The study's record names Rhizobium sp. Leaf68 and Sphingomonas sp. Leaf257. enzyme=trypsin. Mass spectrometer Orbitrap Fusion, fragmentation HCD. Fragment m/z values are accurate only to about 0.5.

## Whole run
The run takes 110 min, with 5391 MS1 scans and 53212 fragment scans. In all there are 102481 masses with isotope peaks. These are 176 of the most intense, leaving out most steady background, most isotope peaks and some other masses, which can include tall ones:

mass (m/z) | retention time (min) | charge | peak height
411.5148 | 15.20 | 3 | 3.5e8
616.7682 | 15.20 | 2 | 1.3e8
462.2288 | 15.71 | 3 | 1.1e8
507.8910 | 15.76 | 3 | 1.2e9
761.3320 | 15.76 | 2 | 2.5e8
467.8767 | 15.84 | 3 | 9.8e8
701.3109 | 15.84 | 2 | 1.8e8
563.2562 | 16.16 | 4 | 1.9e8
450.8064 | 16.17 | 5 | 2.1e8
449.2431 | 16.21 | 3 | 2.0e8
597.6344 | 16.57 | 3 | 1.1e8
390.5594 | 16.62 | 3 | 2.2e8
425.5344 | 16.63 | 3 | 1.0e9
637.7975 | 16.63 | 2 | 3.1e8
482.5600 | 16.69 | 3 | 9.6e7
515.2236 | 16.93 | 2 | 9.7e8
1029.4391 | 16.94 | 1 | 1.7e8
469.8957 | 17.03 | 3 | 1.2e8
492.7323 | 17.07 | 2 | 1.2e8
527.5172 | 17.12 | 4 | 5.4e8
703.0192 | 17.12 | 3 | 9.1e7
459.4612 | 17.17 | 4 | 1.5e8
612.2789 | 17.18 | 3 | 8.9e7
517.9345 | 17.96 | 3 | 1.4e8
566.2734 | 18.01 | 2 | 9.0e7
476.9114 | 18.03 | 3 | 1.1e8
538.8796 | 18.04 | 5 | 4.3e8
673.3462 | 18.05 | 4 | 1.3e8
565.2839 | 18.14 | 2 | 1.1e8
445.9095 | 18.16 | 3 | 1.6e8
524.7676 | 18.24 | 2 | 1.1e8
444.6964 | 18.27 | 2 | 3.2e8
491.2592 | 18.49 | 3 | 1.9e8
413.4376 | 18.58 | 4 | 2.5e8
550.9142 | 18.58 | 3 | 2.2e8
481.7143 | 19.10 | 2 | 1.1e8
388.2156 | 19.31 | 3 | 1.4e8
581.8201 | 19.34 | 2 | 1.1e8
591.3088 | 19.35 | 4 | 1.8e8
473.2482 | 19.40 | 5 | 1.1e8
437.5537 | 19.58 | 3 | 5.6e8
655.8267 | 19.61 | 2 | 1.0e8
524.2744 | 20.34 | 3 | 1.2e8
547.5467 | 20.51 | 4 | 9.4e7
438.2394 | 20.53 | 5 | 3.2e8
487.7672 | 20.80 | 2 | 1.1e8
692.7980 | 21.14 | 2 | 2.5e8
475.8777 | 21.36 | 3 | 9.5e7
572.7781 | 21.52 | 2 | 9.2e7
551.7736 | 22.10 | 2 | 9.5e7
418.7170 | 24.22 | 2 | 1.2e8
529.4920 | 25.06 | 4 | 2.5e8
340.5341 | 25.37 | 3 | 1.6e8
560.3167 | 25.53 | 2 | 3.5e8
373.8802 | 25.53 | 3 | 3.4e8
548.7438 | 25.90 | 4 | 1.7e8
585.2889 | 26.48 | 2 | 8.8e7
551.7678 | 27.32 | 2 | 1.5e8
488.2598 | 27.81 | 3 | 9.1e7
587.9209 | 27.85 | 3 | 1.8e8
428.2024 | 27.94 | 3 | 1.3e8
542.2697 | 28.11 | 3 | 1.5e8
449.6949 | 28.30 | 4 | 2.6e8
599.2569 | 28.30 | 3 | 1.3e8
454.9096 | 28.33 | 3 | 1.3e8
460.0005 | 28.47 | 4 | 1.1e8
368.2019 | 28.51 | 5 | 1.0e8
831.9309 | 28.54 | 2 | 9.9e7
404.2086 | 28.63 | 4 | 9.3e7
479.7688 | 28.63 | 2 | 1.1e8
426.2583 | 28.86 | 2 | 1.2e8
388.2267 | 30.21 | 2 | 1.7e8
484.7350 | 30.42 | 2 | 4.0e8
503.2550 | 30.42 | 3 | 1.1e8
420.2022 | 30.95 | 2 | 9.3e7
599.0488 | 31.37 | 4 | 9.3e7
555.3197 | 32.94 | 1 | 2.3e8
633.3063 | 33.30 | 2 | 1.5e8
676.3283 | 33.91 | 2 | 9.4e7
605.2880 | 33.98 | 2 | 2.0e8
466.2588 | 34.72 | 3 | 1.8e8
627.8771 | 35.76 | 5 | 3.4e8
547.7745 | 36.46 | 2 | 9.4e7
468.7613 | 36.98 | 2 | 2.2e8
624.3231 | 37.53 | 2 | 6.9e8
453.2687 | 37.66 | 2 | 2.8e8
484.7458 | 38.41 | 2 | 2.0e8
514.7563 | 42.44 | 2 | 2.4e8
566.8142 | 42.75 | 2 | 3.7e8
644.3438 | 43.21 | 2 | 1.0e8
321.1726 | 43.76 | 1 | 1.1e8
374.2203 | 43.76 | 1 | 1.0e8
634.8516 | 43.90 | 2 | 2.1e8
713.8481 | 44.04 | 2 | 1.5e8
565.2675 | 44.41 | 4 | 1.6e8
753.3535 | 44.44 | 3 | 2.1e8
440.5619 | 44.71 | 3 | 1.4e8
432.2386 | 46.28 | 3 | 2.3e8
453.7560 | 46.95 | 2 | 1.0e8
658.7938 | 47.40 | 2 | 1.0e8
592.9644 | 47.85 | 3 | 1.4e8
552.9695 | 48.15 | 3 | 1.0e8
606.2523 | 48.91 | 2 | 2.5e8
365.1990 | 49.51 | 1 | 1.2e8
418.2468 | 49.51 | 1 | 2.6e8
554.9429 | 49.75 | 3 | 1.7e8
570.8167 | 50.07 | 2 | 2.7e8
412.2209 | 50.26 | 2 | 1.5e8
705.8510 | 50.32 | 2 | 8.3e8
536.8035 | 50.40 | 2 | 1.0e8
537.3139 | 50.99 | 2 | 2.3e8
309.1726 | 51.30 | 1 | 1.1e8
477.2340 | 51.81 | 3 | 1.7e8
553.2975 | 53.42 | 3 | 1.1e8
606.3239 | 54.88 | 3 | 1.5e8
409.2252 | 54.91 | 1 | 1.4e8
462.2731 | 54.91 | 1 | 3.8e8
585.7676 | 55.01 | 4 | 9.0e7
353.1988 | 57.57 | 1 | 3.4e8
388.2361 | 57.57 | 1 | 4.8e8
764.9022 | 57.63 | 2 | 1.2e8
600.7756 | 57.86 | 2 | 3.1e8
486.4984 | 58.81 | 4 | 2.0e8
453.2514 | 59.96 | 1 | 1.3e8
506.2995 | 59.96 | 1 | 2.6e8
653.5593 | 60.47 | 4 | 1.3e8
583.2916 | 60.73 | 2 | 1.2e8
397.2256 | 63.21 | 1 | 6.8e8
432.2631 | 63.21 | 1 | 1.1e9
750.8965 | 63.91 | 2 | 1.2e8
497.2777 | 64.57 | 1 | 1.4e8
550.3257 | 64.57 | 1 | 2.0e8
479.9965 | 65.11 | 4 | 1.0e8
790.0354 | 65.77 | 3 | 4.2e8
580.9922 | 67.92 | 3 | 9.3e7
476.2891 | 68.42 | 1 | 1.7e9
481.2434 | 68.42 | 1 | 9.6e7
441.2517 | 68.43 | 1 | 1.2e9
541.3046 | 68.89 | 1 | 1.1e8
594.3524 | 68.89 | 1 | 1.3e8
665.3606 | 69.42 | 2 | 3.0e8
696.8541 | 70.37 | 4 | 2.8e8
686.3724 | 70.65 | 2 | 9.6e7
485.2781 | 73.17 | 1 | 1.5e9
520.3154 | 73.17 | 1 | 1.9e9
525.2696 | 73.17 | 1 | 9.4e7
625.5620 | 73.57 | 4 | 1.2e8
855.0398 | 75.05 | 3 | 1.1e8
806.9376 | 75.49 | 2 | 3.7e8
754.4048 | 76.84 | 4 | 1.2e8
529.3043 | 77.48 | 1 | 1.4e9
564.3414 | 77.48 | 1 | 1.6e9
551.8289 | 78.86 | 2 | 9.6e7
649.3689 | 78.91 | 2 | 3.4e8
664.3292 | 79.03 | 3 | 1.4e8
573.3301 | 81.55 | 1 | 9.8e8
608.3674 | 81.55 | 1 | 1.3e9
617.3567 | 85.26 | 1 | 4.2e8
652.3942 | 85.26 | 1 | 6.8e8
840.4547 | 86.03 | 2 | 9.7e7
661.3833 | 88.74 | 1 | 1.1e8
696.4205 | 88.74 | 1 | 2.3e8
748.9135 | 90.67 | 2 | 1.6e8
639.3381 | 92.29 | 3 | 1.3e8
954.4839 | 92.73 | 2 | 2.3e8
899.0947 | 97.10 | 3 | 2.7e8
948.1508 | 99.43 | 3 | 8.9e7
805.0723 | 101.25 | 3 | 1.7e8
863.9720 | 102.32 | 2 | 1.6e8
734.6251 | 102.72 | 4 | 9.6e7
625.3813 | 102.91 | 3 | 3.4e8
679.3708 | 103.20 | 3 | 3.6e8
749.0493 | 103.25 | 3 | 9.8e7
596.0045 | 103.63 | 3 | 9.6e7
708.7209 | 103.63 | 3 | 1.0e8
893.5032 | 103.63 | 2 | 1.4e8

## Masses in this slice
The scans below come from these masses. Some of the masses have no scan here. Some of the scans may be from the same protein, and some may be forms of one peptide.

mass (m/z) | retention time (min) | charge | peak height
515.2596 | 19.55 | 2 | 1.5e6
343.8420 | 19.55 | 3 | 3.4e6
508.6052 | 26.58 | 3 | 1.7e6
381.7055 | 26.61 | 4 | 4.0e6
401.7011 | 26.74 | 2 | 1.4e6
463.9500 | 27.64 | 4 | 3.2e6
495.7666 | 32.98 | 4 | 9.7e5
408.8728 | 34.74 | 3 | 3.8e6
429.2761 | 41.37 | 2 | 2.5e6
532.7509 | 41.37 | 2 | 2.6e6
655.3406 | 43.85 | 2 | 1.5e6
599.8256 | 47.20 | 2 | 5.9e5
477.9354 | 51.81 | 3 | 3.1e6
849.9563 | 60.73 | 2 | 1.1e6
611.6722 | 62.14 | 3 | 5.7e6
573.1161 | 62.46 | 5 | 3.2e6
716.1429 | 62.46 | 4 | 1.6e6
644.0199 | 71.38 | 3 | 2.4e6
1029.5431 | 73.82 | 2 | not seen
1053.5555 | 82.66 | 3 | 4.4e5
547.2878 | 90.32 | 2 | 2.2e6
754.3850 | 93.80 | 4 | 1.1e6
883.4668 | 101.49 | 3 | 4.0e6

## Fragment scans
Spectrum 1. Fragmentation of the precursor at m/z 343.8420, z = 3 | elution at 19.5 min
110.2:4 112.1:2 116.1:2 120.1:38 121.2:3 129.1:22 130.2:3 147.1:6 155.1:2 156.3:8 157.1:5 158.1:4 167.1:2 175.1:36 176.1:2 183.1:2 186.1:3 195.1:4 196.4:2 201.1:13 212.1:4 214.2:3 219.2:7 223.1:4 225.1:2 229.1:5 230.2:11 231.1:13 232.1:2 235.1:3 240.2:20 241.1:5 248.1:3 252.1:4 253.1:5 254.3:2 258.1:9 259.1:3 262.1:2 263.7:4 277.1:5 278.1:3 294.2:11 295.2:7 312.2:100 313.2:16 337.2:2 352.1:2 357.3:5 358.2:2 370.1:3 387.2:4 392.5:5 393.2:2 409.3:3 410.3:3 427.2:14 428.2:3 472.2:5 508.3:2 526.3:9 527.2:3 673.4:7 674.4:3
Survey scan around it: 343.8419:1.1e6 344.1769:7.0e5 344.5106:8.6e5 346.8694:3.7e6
Interpreted peaks:
120.1  F immonium
175.1  y1
201.1  a2
229.1  b2
263.7  y4^2
294.2  y2-H2O
312.2  y2
337.2  y5^2
357.3  b3
427.2  y3
526.3  y4
527.2  y4 M+1
673.4  y5
674.4  y5 M+1
Top candidate: VEQFVDHR
Conf.: confident

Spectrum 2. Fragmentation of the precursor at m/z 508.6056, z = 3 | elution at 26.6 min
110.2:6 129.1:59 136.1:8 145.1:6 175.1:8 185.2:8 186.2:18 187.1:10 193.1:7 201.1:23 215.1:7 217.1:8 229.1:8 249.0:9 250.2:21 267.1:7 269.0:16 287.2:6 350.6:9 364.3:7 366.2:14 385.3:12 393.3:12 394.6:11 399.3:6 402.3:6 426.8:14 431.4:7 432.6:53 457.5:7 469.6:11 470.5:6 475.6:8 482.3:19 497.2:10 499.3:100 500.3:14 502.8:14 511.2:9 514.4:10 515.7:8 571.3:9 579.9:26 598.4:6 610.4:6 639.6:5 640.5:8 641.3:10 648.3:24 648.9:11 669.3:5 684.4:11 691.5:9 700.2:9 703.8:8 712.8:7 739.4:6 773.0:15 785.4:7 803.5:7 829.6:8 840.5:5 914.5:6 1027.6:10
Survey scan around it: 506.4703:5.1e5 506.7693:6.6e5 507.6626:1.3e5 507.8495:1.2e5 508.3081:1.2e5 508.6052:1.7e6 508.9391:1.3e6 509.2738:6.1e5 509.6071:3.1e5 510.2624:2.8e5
Interpreted peaks:
145.1  y2^2
201.1  a2
229.1  b2
249.0  b4^2
250.2  y4^2
366.2  b3
393.3  y7^2
402.3  y3
432.6  y11^3
482.3  y4-NH3
497.2  b4
499.3  y4
500.3  y4 M+1
502.8  prec-H2O^3
514.4  y9^2
579.9  y10^2
648.3  y11^2
684.4  y6
703.8  y12-H2O^2
712.8  y12^2
739.4  b6
785.4  y7
840.5  b7
914.5  y8
1027.6  y9
Top candidate: VEHMLETGKPLRN
Conf.: confident

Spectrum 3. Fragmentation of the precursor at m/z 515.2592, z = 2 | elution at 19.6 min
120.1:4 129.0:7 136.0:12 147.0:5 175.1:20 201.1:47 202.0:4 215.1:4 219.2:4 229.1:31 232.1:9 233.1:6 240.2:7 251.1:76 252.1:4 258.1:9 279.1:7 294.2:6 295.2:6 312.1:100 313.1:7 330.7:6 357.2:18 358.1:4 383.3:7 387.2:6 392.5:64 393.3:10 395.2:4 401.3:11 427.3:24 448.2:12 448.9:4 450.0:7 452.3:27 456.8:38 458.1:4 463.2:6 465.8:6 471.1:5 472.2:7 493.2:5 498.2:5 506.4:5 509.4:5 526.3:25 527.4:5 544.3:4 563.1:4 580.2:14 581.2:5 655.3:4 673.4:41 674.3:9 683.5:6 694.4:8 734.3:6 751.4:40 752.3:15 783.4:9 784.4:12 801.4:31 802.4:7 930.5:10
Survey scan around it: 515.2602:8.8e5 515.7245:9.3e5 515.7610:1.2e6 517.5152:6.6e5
Same neutral mass as scan 1, in a different charge state and at about the same time. The peaks in common include scan 1's b2, b3, y1, y2, y3, y4 and y5.
Interpreted peaks:
120.1  F immonium
175.1  y1
201.1  a2
229.1  b2
294.2  y2-H2O
295.2  y2-NH3
312.1  y2
357.2  b3
358.1  b3 M+1
401.3  y6^2
427.3  y3
465.8  y7^2
506.4  prec-H2O^2
509.4  y4-NH3
526.3  y4
527.4  y4 M+1
655.3  y5-H2O
673.4  y5
674.3  y5 M+1
783.4  y6-H2O
784.4  y6-NH3
801.4  y6
802.4  y6 M+1
930.5  y7
Top candidate: VEQFVDHR
Conf.: confident

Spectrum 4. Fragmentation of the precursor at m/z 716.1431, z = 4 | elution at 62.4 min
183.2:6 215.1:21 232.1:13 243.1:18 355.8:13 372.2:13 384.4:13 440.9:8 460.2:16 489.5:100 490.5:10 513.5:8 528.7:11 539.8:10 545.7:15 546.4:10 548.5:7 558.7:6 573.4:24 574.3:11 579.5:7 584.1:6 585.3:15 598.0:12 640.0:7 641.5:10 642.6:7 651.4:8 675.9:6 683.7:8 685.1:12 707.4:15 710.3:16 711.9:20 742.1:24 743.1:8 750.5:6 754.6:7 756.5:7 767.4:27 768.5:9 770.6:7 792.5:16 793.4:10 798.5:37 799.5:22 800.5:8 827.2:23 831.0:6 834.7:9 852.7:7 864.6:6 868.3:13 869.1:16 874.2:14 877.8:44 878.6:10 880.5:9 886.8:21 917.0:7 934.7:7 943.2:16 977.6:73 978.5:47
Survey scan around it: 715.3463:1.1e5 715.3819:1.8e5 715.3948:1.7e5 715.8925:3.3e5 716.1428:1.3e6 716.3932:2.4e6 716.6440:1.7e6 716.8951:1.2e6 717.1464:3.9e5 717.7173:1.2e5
Interpreted peaks:
215.1  a2 or y2-NH3
232.1  y2
243.1  b2
355.8  y6^2
372.2  b3
384.4  y7^2
440.9  y8^2
460.2  y4
489.5  y9^2
548.5  b10^2
573.4  y5
574.3  y5 M+1
598.0  b11^2
640.0  y12^2
641.5  b12^2
675.9  b13-H2O^2
685.1  b13^2
710.3  y6
711.9  prec-H2O^4
742.1  b14^2
767.4  y7
768.5  y7 M+1
792.5  b15^2
831.0  y24^3
834.7  y16^2 or b24^3
877.8  b25^3 or b17-H2O^2
880.5  y8
886.8  b17^2
917.0  y26^3
943.2  b18^2
977.6  y9
978.5  y9 M+1
Top candidate: LEELKRPGTAVSSNTSTIPLGHLVEGR
Conf.: confident

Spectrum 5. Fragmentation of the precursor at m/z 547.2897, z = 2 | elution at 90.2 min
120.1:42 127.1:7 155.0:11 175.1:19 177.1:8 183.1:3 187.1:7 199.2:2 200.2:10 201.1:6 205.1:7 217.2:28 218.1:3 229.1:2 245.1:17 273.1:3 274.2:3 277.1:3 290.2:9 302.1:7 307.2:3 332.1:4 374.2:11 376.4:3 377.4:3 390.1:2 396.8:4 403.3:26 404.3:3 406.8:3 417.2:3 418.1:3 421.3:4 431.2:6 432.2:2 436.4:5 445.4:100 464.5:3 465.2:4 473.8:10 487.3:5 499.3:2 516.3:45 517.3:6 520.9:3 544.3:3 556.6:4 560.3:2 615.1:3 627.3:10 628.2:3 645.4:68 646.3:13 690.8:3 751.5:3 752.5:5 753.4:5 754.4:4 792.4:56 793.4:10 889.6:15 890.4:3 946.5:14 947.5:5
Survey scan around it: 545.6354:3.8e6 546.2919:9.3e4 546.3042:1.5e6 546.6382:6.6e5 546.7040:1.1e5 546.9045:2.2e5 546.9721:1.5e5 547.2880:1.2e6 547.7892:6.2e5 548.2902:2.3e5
Interpreted peaks:
175.1  y1
177.1  a2
187.1  b2-H2O
205.1  b2
273.1  y2-NH3
274.2  a3
290.2  y2
302.1  b3
403.3  y3
404.3  y3 M+1
421.3  a4
431.2  b4-H2O
432.2  b4-H2O M+1
445.4  y7^2
473.8  y8^2
499.3  y4-NH3
516.3  y4
517.3  y4 M+1
560.3  b5-H2O
627.3  y5-H2O
628.2  y5-H2O M+1
645.4  y5
646.3  y5 M+1
792.4  y6
793.4  y6 M+1
889.6  y7
890.4  y7 M+1
946.5  y8
947.5  y8 M+1
Top candidate: FGPFELIDR
Conf.: confident

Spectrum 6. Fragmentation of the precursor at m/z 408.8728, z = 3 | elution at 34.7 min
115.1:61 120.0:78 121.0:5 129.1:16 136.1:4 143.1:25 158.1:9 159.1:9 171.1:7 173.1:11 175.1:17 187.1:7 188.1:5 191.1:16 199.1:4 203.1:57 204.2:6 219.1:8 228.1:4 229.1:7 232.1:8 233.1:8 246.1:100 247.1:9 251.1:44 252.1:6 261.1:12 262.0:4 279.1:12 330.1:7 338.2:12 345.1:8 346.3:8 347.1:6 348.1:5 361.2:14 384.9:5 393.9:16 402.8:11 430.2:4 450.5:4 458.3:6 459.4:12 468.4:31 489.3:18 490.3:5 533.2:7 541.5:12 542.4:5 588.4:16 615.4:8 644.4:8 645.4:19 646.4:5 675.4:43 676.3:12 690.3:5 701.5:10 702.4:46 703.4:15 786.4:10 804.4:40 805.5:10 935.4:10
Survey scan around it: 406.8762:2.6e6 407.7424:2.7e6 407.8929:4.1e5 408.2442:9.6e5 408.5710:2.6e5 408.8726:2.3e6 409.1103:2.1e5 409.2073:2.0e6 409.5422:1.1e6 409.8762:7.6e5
Interpreted peaks:
115.1  a2
120.0  F immonium
143.1  b2
158.1  y1-NH3
175.1  y1
228.1  y2-H2O
229.1  y2-NH3
246.1  y2
338.2  y6^2
361.2  y3
393.9  y7-H2O^2
402.8  y7^2
459.4  y8-H2O^2
468.4  y8^2
489.3  y4
588.4  y5
675.4  y6
676.3  y6 M+1
786.4  y7-H2O
804.4  y7
805.5  y7 M+1
935.4  y8
Top candidate: AAFMESVKDAR
Conf.: confident

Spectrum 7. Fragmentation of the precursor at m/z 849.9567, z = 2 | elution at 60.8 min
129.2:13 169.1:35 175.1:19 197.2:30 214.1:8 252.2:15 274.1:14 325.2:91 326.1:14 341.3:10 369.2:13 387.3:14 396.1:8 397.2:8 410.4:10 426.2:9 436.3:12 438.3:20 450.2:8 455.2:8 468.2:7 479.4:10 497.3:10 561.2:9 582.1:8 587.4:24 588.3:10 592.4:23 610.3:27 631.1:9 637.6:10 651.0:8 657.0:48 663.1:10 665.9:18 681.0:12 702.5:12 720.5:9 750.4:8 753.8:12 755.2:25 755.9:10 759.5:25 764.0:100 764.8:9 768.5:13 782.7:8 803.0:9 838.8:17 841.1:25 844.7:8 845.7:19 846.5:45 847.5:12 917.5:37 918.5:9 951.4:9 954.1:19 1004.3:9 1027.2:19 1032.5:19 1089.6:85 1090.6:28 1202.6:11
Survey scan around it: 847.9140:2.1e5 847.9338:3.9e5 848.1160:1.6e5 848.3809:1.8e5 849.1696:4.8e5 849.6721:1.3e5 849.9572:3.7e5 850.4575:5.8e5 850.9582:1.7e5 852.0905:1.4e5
Interpreted peaks:
175.1  y1
252.2  b3-H2O
274.1  y2
341.3  a4
369.2  b4
387.3  y3
450.2  y9-H2O^2
497.3  b5
587.4  y5
588.3  y5 M+1
592.4  b6-H2O
610.3  b6
657.0  y13-H2O^2
665.9  y13^2
702.5  y6
759.5  y7
764.0  y15^2
841.1  prec-H2O^2
846.5  y8
847.5  y8 M+1
917.5  y9
918.5  y9 M+1
1032.5  y10
1089.6  y11
1090.6  y11 M+1
1202.6  y12
Top candidate: ATPVQLGDASGDTVIVR
Conf.: confident

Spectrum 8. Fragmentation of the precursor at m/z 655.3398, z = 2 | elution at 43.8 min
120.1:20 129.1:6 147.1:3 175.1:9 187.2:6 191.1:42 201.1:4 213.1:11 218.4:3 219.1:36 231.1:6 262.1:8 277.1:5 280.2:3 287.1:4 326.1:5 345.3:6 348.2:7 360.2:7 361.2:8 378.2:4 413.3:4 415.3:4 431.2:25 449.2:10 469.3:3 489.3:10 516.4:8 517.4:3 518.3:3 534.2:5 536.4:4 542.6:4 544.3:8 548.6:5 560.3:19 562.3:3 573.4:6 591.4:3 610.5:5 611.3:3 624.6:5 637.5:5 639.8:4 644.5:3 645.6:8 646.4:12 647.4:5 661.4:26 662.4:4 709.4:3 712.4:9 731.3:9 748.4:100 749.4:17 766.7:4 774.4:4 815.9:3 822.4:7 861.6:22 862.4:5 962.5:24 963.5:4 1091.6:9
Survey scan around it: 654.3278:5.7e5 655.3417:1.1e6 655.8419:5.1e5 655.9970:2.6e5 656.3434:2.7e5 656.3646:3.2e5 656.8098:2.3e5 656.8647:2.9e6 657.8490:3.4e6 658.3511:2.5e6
Interpreted peaks:
120.1  F immonium
175.1  y1
191.1  a2
201.1  b2-H2O
219.1  b2
262.1  y2
348.2  b3
361.2  y3
431.2  b4-H2O
449.2  b4
489.3  y4
534.2  a5
544.3  b5-H2O
560.3  y5
562.3  b5
646.4  prec-H2O^2
661.4  y6
662.4  y6 M+1
748.4  y7
749.4  y7 M+1
861.6  y8
862.4  y8 M+1
962.5  y9
963.5  y9 M+1
1091.6  y10
Top candidate: AFETISTAQVSR
Conf.: confident

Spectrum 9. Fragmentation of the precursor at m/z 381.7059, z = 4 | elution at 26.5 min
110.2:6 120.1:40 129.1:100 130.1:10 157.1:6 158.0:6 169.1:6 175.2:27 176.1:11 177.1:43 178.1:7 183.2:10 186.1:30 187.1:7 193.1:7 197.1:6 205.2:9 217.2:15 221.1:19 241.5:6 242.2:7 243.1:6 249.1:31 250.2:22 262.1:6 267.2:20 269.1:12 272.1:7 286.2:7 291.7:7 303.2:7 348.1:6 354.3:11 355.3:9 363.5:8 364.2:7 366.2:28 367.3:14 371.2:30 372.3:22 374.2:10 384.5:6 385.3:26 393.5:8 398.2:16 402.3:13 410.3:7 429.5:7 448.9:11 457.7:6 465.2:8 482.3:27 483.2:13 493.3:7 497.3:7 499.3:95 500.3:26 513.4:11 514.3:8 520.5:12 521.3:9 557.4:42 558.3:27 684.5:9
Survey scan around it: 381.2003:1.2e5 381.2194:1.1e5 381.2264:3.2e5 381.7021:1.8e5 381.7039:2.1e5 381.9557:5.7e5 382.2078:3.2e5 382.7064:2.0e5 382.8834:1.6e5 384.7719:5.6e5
The same neutral mass as scan 2, in a different charge state and at about the same time. The peaks in common include that scan's b3, b4, b4^2, y3, y4, y6 and y7^2.
Interpreted peaks:
110.2  H immonium
249.1  b4^2
272.1  y2-NH3
348.1  b3-H2O
366.2  b3
393.5  y7^2
402.3  y3
457.7  y8^2
482.3  y4-NH3
497.3  b4
499.3  y4
500.3  y4 M+1
513.4  b9^2
684.5  y6
Top candidate: VEHMLETGKPLRN
Conf.: confident

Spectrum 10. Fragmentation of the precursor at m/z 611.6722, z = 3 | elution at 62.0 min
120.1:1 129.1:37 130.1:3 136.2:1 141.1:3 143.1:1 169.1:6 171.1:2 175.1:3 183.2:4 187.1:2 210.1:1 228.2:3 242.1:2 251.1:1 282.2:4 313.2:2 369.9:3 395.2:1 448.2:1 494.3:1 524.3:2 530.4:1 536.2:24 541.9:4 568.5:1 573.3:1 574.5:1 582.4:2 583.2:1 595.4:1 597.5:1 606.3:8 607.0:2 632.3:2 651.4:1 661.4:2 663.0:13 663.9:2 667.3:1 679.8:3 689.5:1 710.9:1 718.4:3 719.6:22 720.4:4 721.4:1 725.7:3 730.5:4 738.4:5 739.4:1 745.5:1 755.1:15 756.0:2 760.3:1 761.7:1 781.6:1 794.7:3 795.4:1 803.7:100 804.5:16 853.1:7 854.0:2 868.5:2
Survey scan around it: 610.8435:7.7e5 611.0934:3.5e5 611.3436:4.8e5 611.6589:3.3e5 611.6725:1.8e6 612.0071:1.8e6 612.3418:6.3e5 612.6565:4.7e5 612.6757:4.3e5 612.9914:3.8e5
Interpreted peaks:
175.1  y1
228.2  b2
369.9  y5^2
536.2  y14^3
541.9  y9^2
582.4  y4
583.2  y4 M+1
606.3  y10^2
663.0  y11^2
719.6  y12^2
738.4  y5
739.4  y5 M+1
755.1  y13^2
803.7  y14^2
853.1  y15^2
Top candidate: KVPALLETAGDRPFYR
Conf.: confident

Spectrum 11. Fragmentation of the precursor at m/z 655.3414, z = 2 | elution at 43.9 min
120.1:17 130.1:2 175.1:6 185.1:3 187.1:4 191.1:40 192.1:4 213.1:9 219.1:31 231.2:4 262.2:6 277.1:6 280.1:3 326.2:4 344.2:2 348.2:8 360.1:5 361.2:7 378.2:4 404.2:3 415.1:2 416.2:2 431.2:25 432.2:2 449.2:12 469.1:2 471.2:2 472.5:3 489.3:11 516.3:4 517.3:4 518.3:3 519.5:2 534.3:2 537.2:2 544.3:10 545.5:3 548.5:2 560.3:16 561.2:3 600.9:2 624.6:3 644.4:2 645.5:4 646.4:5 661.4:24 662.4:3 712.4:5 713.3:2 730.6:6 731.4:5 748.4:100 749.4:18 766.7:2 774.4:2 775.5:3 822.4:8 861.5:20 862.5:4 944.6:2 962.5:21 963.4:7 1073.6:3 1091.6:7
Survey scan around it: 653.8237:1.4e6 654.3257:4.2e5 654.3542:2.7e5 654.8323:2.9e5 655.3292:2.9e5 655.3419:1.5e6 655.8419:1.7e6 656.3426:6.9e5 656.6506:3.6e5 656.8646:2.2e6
Same precursor as scan 8 and at about the same time. Shared peaks include scan 8's y3, y4, y5, y6, y7, y8, y9 and y10.
Interpreted peaks:
120.1  F immonium
175.1  y1
191.1  a2
219.1  b2
262.2  y2
344.2  y3-NH3
348.2  b3
361.2  y3
431.2  b4-H2O
449.2  b4
471.2  y4-H2O
489.3  y4
534.3  a5
544.3  b5-H2O
545.5  b5-H2O M+1
560.3  y5
561.2  y5 M+1
644.4  y6-NH3
646.4  prec-H2O^2
661.4  y6
662.4  y6 M+1
748.4  y7
749.4  y7 M+1
861.5  y8
862.5  y8 M+1
944.6  y9-H2O
962.5  y9
963.4  y9 M+1
1073.6  y10-H2O
1091.6  y10
Top candidate: AFETISTAQVSR
Conf.: confident

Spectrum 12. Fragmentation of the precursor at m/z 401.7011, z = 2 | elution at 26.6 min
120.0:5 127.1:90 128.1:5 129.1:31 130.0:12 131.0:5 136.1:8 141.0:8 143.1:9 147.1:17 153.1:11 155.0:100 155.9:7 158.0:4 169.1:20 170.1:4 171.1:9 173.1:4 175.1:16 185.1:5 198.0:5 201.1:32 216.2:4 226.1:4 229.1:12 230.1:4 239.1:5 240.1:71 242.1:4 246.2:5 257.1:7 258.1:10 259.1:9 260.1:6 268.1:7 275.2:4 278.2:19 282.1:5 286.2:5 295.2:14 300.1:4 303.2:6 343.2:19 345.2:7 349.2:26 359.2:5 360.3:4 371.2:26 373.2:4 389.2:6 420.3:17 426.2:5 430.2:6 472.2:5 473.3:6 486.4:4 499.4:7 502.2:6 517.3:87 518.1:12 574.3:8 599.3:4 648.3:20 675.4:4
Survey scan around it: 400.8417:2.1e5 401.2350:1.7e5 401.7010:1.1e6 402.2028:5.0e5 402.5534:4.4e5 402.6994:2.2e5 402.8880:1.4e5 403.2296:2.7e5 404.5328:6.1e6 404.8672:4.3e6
Interpreted peaks:
127.1  a2
129.1  y1-H2O
147.1  y1
155.0  b2
258.1  a3
268.1  b3-H2O
278.2  y2
286.2  b3
349.2  y3
420.3  y4
426.2  a5
517.3  y5
518.1  y5 M+1
648.3  y6
Top candidate: GPMPAAMK
Conf.: confident

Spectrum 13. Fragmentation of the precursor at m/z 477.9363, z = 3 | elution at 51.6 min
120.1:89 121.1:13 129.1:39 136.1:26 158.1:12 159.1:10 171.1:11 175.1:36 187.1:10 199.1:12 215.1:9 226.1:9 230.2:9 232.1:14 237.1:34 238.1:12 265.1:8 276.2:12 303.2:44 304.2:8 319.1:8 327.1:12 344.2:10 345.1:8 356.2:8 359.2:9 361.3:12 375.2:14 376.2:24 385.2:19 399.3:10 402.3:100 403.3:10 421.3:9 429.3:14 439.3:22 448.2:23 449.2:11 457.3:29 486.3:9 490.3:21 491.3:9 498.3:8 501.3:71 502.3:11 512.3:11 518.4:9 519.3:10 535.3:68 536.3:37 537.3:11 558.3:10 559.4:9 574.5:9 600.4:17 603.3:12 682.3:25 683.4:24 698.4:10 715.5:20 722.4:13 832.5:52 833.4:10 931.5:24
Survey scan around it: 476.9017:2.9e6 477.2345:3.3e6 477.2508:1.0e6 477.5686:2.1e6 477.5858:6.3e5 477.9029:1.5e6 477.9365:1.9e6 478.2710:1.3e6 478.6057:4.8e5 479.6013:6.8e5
Interpreted peaks:
136.1  Y immonium
158.1  y1-NH3 or a2
175.1  y1
215.1  y2-NH3
232.1  y2
303.2  y3
356.2  b4
359.2  b7^2
385.2  y4-NH3
402.3  y4
403.3  y4 M+1
429.3  a5
439.3  b5-H2O
457.3  b5
501.3  y5
502.3  y5 M+1
574.5  y11^2
600.4  y6
715.5  y7
832.5  b8
833.4  b8 M+1
931.5  b9
Top candidate: KGVATPYDVVVAGR
Conf.: confident

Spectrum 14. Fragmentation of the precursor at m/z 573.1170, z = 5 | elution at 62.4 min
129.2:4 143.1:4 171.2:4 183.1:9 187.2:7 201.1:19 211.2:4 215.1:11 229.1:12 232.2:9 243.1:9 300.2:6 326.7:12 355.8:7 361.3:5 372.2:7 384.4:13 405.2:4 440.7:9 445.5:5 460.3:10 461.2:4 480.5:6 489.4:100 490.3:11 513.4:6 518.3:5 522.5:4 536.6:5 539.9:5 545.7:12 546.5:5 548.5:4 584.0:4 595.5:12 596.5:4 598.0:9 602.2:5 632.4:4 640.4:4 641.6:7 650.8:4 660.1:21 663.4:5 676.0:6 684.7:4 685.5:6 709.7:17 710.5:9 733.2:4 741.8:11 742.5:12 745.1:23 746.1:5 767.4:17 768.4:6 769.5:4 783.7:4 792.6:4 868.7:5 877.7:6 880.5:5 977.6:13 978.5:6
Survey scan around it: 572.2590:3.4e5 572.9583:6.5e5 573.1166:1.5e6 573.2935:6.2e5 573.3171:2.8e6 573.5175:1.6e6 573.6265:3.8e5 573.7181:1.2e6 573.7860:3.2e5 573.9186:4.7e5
Same neutral mass as scan 4, in a different charge state and at about the same time. Recurring here: scan 4's y2, y4, y7, y7^2, y8, y8^2, y9 and y9^2.
Interpreted peaks:
215.1  a2 or y2-NH3
232.2  y2
243.1  b2
361.3  y3
372.2  b3
384.4  y7^2
440.7  y8^2
460.3  y4
461.2  y4 M+1
489.4  y9^2
545.7  y10^2
598.0  b11^2
741.8  b14^2
767.4  y7
768.4  y7 M+1
792.6  b15^2
880.5  y8
977.6  y9
978.5  y9 M+1
Top candidate: LEELKRPGTAVSSNTSTIPLGHLVEGR
Conf.: confident

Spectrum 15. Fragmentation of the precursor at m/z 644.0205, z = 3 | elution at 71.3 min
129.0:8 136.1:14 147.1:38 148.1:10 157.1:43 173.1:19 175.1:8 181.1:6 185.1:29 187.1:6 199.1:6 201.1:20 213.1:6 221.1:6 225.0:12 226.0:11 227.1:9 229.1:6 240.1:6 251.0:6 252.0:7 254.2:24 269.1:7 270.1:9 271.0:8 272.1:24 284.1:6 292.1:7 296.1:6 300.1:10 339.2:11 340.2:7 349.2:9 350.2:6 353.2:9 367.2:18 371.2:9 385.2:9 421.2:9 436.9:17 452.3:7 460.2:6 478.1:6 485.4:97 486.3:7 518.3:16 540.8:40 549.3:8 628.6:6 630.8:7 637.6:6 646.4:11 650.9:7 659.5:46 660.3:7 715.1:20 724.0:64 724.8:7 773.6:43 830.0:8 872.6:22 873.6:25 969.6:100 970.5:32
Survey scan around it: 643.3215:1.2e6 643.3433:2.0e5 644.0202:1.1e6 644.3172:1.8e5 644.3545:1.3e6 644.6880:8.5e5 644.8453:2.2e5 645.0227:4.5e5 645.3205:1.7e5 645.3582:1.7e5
Interpreted peaks:
136.1  Y immonium
157.1  y1-H2O or a2
175.1  y1
185.1  b2
254.2  b3-H2O
272.1  b3
367.2  b4-H2O
385.2  b4
421.2  y3
436.9  y7^2
485.4  y8^2
518.3  y4
549.3  y9^2
630.8  y10^2
646.4  y5
659.5  y11^2
715.1  y12-H2O^2
724.0  y12^2
773.6  y13^2
830.0  y14^2
872.6  y7
873.6  y15^2
969.6  y8
970.5  y8 M+1
Top candidate: ALSLVEGYQPPEKPVFR
Conf.: confident

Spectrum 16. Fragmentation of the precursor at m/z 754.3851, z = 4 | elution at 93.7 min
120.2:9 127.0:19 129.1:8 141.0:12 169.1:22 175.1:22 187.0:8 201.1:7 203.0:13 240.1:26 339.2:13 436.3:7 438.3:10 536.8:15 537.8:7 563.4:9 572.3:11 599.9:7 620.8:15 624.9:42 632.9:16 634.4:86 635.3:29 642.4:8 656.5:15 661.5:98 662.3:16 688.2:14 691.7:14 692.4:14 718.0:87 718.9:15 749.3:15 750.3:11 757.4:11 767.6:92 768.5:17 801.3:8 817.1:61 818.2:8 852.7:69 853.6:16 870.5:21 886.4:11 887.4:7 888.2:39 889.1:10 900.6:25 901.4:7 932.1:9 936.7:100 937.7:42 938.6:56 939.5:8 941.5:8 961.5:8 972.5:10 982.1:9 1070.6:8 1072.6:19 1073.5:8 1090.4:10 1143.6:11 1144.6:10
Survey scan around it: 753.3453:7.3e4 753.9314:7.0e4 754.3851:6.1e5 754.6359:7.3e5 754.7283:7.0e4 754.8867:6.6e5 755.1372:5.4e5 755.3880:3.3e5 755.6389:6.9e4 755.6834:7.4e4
Interpreted peaks: none
Top candidate: unidentified

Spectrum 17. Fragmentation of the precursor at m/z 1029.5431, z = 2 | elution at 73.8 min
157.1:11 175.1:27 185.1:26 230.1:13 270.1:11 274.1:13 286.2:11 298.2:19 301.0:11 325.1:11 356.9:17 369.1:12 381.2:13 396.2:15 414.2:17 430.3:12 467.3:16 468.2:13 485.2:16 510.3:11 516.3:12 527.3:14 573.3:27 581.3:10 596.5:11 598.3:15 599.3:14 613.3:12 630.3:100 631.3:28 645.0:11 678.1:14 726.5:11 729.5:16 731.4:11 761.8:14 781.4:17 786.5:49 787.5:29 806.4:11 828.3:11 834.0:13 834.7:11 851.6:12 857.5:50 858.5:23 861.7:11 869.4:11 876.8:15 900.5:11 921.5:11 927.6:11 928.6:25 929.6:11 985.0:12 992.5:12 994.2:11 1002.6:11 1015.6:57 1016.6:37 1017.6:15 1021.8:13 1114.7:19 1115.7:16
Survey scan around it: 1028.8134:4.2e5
Interpreted peaks:
157.1  a2 or y1-H2O
175.1  y1
185.1  b2
298.2  b3
510.3  b5-NH3
516.3  y5
527.3  b5
573.3  y6
581.3  b6-NH3
598.3  b6
613.3  y7-NH3
630.3  y7
631.3  y7 M+1
726.5  b7
729.5  y8
786.5  y9
787.5  y9 M+1
857.5  y10
858.5  y10 M+1
928.6  y11
929.6  y11 M+1
1015.6  y12
1016.6  y12 M+1
1114.7  y13
1115.7  y13 M+1
Top candidate: IALTQAQSMVSAAGVGGGGLNR
Conf.: confident

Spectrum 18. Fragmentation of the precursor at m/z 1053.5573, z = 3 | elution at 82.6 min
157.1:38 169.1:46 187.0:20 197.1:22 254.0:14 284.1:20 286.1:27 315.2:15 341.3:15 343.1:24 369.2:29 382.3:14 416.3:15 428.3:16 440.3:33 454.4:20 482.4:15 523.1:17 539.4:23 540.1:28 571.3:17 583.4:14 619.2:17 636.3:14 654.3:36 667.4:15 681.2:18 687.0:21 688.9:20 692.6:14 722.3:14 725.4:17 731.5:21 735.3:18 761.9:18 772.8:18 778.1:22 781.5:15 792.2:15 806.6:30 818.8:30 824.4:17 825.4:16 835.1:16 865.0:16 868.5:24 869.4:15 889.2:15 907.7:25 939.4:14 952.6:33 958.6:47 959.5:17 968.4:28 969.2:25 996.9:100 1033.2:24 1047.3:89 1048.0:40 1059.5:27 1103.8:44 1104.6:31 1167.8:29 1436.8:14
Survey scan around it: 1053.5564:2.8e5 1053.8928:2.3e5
Interpreted peaks:
157.1  b2
187.0  y2-NH3
284.1  y5^2
286.1  b3
315.2  y3-H2O
482.4  b5
583.4  b6
636.3  b7-H2O
654.3  b7
725.4  b8
824.4  b9
952.6  b10
958.6  y30^3
968.4  y20^2
996.9  y21^2
1103.8  y23^2
1167.8  y24^2
1436.8  y30^2
Top candidate: VGEPVTAAVQLTGSGGSGAVRVPTTAVQSFEGK isolated at M+1
Conf.: fairly confident

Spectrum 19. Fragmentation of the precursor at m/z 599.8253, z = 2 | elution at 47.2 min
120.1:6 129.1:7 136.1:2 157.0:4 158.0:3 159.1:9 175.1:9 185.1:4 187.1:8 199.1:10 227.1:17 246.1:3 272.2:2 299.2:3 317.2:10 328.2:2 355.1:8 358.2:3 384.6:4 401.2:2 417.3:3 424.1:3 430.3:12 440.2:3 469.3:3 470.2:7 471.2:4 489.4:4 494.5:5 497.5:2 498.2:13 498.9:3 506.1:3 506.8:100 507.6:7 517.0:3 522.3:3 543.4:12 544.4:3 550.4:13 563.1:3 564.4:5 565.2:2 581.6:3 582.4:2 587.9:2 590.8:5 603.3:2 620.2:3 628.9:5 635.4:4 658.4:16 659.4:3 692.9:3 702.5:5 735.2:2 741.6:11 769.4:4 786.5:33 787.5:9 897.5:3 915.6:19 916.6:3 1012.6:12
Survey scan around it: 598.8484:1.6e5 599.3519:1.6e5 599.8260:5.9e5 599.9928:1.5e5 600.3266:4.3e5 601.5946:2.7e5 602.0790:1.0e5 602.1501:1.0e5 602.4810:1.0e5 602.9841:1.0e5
Interpreted peaks:
159.1  a2
175.1  y1
187.1  b2
246.1  y2
272.2  y5^2
299.2  y3-H2O
317.2  y3
430.3  y4
506.8  y9^2
543.4  y5
544.4  y5 M+1
550.4  y10^2
658.4  y6
659.4  y6 M+1
769.4  b7
786.5  y7
787.5  y7 M+1
897.5  y8-H2O
915.6  y8
916.6  y8 M+1
1012.6  y9
Top candidate: VSPEQDLIAAR
Conf.: confident

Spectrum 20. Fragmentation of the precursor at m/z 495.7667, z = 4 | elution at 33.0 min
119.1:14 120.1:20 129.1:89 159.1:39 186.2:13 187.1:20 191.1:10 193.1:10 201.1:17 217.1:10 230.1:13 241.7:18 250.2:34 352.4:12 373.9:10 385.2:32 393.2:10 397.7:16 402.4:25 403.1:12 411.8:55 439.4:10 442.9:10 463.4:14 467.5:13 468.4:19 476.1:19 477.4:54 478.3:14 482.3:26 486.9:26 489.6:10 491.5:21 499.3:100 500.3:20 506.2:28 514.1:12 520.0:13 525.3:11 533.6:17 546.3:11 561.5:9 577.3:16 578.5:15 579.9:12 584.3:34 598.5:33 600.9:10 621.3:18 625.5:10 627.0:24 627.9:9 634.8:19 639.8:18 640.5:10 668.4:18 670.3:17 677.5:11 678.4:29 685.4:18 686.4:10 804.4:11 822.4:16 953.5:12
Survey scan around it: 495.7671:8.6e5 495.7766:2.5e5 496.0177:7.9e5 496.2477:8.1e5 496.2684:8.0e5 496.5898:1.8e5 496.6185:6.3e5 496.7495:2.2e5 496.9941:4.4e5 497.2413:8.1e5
Against scan 2, this peptide measures about 456.24 Da heavier. The peaks in common include that scan's y3, y4, y4^2 and y10^2. Moved by the same mass, divided by the ion's charge: that scan's b2 to 685.4 (b6 here), b3 to 822.4 (b7 here), b4 to 953.5 (b8 here), b4^2 to 477.4 (b8^2 here), y11^3 to 584.3 (y15^3 here).
Interpreted peaks:
230.1  b2
250.2  y4^2
385.2  y3-NH3
402.4  y3
411.8  b7^2
477.4  b8^2
482.3  y4-NH3
491.5  prec-H2O^4
499.3  y4
500.3  y4 M+1
579.9  y10^2
584.3  y15^3
598.5  b10^2
668.4  b6-NH3 or b12-H2O^2
677.5  b12^2
685.4  b6
686.4  b6 M+1
804.4  b7-H2O
822.4  b7
953.5  b8
Top candidate: TQARVEHMLETGKPLRN
Conf.: confident

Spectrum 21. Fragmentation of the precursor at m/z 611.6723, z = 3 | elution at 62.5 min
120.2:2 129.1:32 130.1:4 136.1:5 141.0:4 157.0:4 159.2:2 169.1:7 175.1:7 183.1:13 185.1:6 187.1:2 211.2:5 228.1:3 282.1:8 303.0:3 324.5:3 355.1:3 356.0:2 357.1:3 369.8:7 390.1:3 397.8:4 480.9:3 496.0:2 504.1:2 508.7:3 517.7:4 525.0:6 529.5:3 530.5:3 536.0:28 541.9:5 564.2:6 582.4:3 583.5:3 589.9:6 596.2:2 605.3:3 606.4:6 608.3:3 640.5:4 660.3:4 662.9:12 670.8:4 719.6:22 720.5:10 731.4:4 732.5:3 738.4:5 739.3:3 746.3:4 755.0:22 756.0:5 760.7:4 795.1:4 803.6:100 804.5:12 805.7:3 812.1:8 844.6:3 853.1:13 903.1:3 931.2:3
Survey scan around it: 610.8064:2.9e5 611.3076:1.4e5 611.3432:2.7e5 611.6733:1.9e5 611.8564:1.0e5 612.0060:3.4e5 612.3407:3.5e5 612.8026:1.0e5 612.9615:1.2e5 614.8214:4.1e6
The same precursor as scan 10 and at about the same time. The peaks in common include scan 10's y5, y9^2, y11^2, y12^2, y13^2, y14^2, y14^3 and y15^2.
Interpreted peaks:
136.1  Y immonium
175.1  y1
211.2  b2-NH3
228.1  b2
536.0  y14^3
541.9  y9^2
582.4  y4
662.9  y11^2
719.6  y12^2
738.4  y5
755.0  y13^2
803.6  y14^2
853.1  y15^2
Top candidate: KVPALLETAGDRPFYR
Conf.: confident

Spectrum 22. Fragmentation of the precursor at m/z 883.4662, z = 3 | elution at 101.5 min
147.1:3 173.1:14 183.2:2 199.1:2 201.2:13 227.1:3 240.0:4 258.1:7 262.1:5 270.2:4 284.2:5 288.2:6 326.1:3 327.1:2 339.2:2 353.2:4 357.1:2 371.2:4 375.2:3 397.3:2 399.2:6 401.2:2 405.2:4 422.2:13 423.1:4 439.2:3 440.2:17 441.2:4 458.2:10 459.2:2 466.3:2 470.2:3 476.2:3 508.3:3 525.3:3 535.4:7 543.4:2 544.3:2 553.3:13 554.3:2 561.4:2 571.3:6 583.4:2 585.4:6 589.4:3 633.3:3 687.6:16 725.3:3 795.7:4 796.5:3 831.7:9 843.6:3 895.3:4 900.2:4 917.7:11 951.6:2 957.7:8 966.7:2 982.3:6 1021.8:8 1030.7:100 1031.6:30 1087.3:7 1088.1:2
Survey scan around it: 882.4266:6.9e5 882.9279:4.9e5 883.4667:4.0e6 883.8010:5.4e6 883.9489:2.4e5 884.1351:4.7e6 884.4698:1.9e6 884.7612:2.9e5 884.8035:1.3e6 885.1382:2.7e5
Interpreted peaks:
147.1  y1
173.1  a2
183.2  b2-H2O
201.2  b2
262.1  y2
270.2  b3-H2O
288.2  b3
458.2  b5-H2O
459.2  b5-H2O M+1
476.2  b5
571.3  b6-H2O
585.4  y5
589.4  b6
687.6  y18^3
831.7  y14^2
917.7  y16^2
951.6  y8
982.3  y17^2
1030.7  y18^2
Top candidate: SLSSTLPEGDAYFDTIRPLPLIDK
Conf.: fairly confident

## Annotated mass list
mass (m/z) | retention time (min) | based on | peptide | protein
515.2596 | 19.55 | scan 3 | VEQFVDHR | 3-hydroxyacyl-CoA dehydrogenase NAD-binding domain-containing protein (A0ABU5LP28)
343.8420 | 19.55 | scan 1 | VEQFVDHR | 3-hydroxyacyl-CoA dehydrogenase NAD-binding domain-containing protein (A0ABU5LP28)
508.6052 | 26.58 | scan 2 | VEHMLETGKPLRN | 3-hydroxyacyl-CoA dehydrogenase NAD-binding domain-containing protein (A0ABU5LP28)
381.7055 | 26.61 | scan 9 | VEHMLETGKPLRN | 3-hydroxyacyl-CoA dehydrogenase NAD-binding domain-containing protein (A0ABU5LP28)
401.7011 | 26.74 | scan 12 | GPMPAAMK | 3-hydroxyacyl-CoA dehydrogenase NAD-binding domain-containing protein (A0ABU5LP28)
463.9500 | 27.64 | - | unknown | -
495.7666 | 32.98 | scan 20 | TQARVEHMLETGKPLRN | 3-hydroxyacyl-CoA dehydrogenase NAD-binding domain-containing protein (A0ABU5LP28)
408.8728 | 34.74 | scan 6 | AAFMESVKDAR | 3-hydroxyacyl-CoA dehydrogenase NAD-binding domain-containing protein (A0ABU5LP28)
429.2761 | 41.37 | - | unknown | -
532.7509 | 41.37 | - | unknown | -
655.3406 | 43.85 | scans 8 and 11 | AFETISTAQVSR | 3-hydroxyacyl-CoA dehydrogenase NAD-binding domain-containing protein (A0ABU5LP28)
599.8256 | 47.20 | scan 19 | VSPEQDLIAAR | Efflux RND transporter periplasmic adaptor subunit (A0A7Y7UT43)
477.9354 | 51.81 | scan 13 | KGVATPYDVVVAGR | 3-hydroxyacyl-CoA dehydrogenase NAD-binding domain-containing protein (A0ABU5LP28)
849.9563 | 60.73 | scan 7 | ATPVQLGDASGDTVIVR | Efflux RND transporter periplasmic adaptor subunit (A0A7Y7UT43)
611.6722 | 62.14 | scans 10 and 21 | KVPALLETAGDRPFYR | 3-hydroxyacyl-CoA dehydrogenase NAD-binding domain-containing protein (A0ABU5LP28)
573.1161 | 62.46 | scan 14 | LEELKRPGTAVSSNTSTIPLGHLVEGR | 3-hydroxyacyl-CoA dehydrogenase NAD-binding domain-containing protein (A0ABU5LP28)
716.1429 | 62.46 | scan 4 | LEELKRPGTAVSSNTSTIPLGHLVEGR | 3-hydroxyacyl-CoA dehydrogenase NAD-binding domain-containing protein (A0ABU5LP28)
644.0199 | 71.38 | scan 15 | ALSLVEGYQPPEKPVFR | 3-hydroxyacyl-CoA dehydrogenase NAD-binding domain-containing protein (A0ABU5LP28)
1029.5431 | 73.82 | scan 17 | IALTQAQSMVSAAGVGGGGLNR | Efflux RND transporter periplasmic adaptor subunit (A0A7Y7UT43)
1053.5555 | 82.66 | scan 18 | VGEPVTAAVQLTGSGGSGAVRVPTTAVQSFEGK isolated at M+1 | Efflux RND transporter periplasmic adaptor subunit (A0A7Y7UT43)
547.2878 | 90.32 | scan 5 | FGPFELIDR | 3-hydroxyacyl-CoA dehydrogenase NAD-binding domain-containing protein (A0ABU5LP28)
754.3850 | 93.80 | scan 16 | unknown | -
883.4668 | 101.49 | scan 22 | SLSSTLPEGDAYFDTIRPLPLIDK | 3-hydroxyacyl-CoA dehydrogenase NAD-binding domain-containing protein (A0ABU5LP28)

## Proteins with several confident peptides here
- Scans 1, 2, 3, 4, 5, 6, 8, 9, 10, 11, 12, 13, 14, 15, 20, 21 and 22: 12 peptides of 3-hydroxyacyl-CoA dehydrogenase NAD-binding domain-containing protein (N4G62_05445, A0ABU5LP28, Sphingomonas sanguinis). These scans cover residues 108-134, 173-180, 254-277, 383-391, 407-422, 621-640, 672-688, 708-721 and 748-775 of its 775 residues.
- Scans 7, 17, 18 and 19: 4 peptides of Efflux RND transporter periplasmic adaptor subunit (HKX05_16075, A0A7Y7UT43, Sphingomonas sanguinis). These scans cover residues 163-173, 181-202, 301-333 and 346-362 of its 392 residues.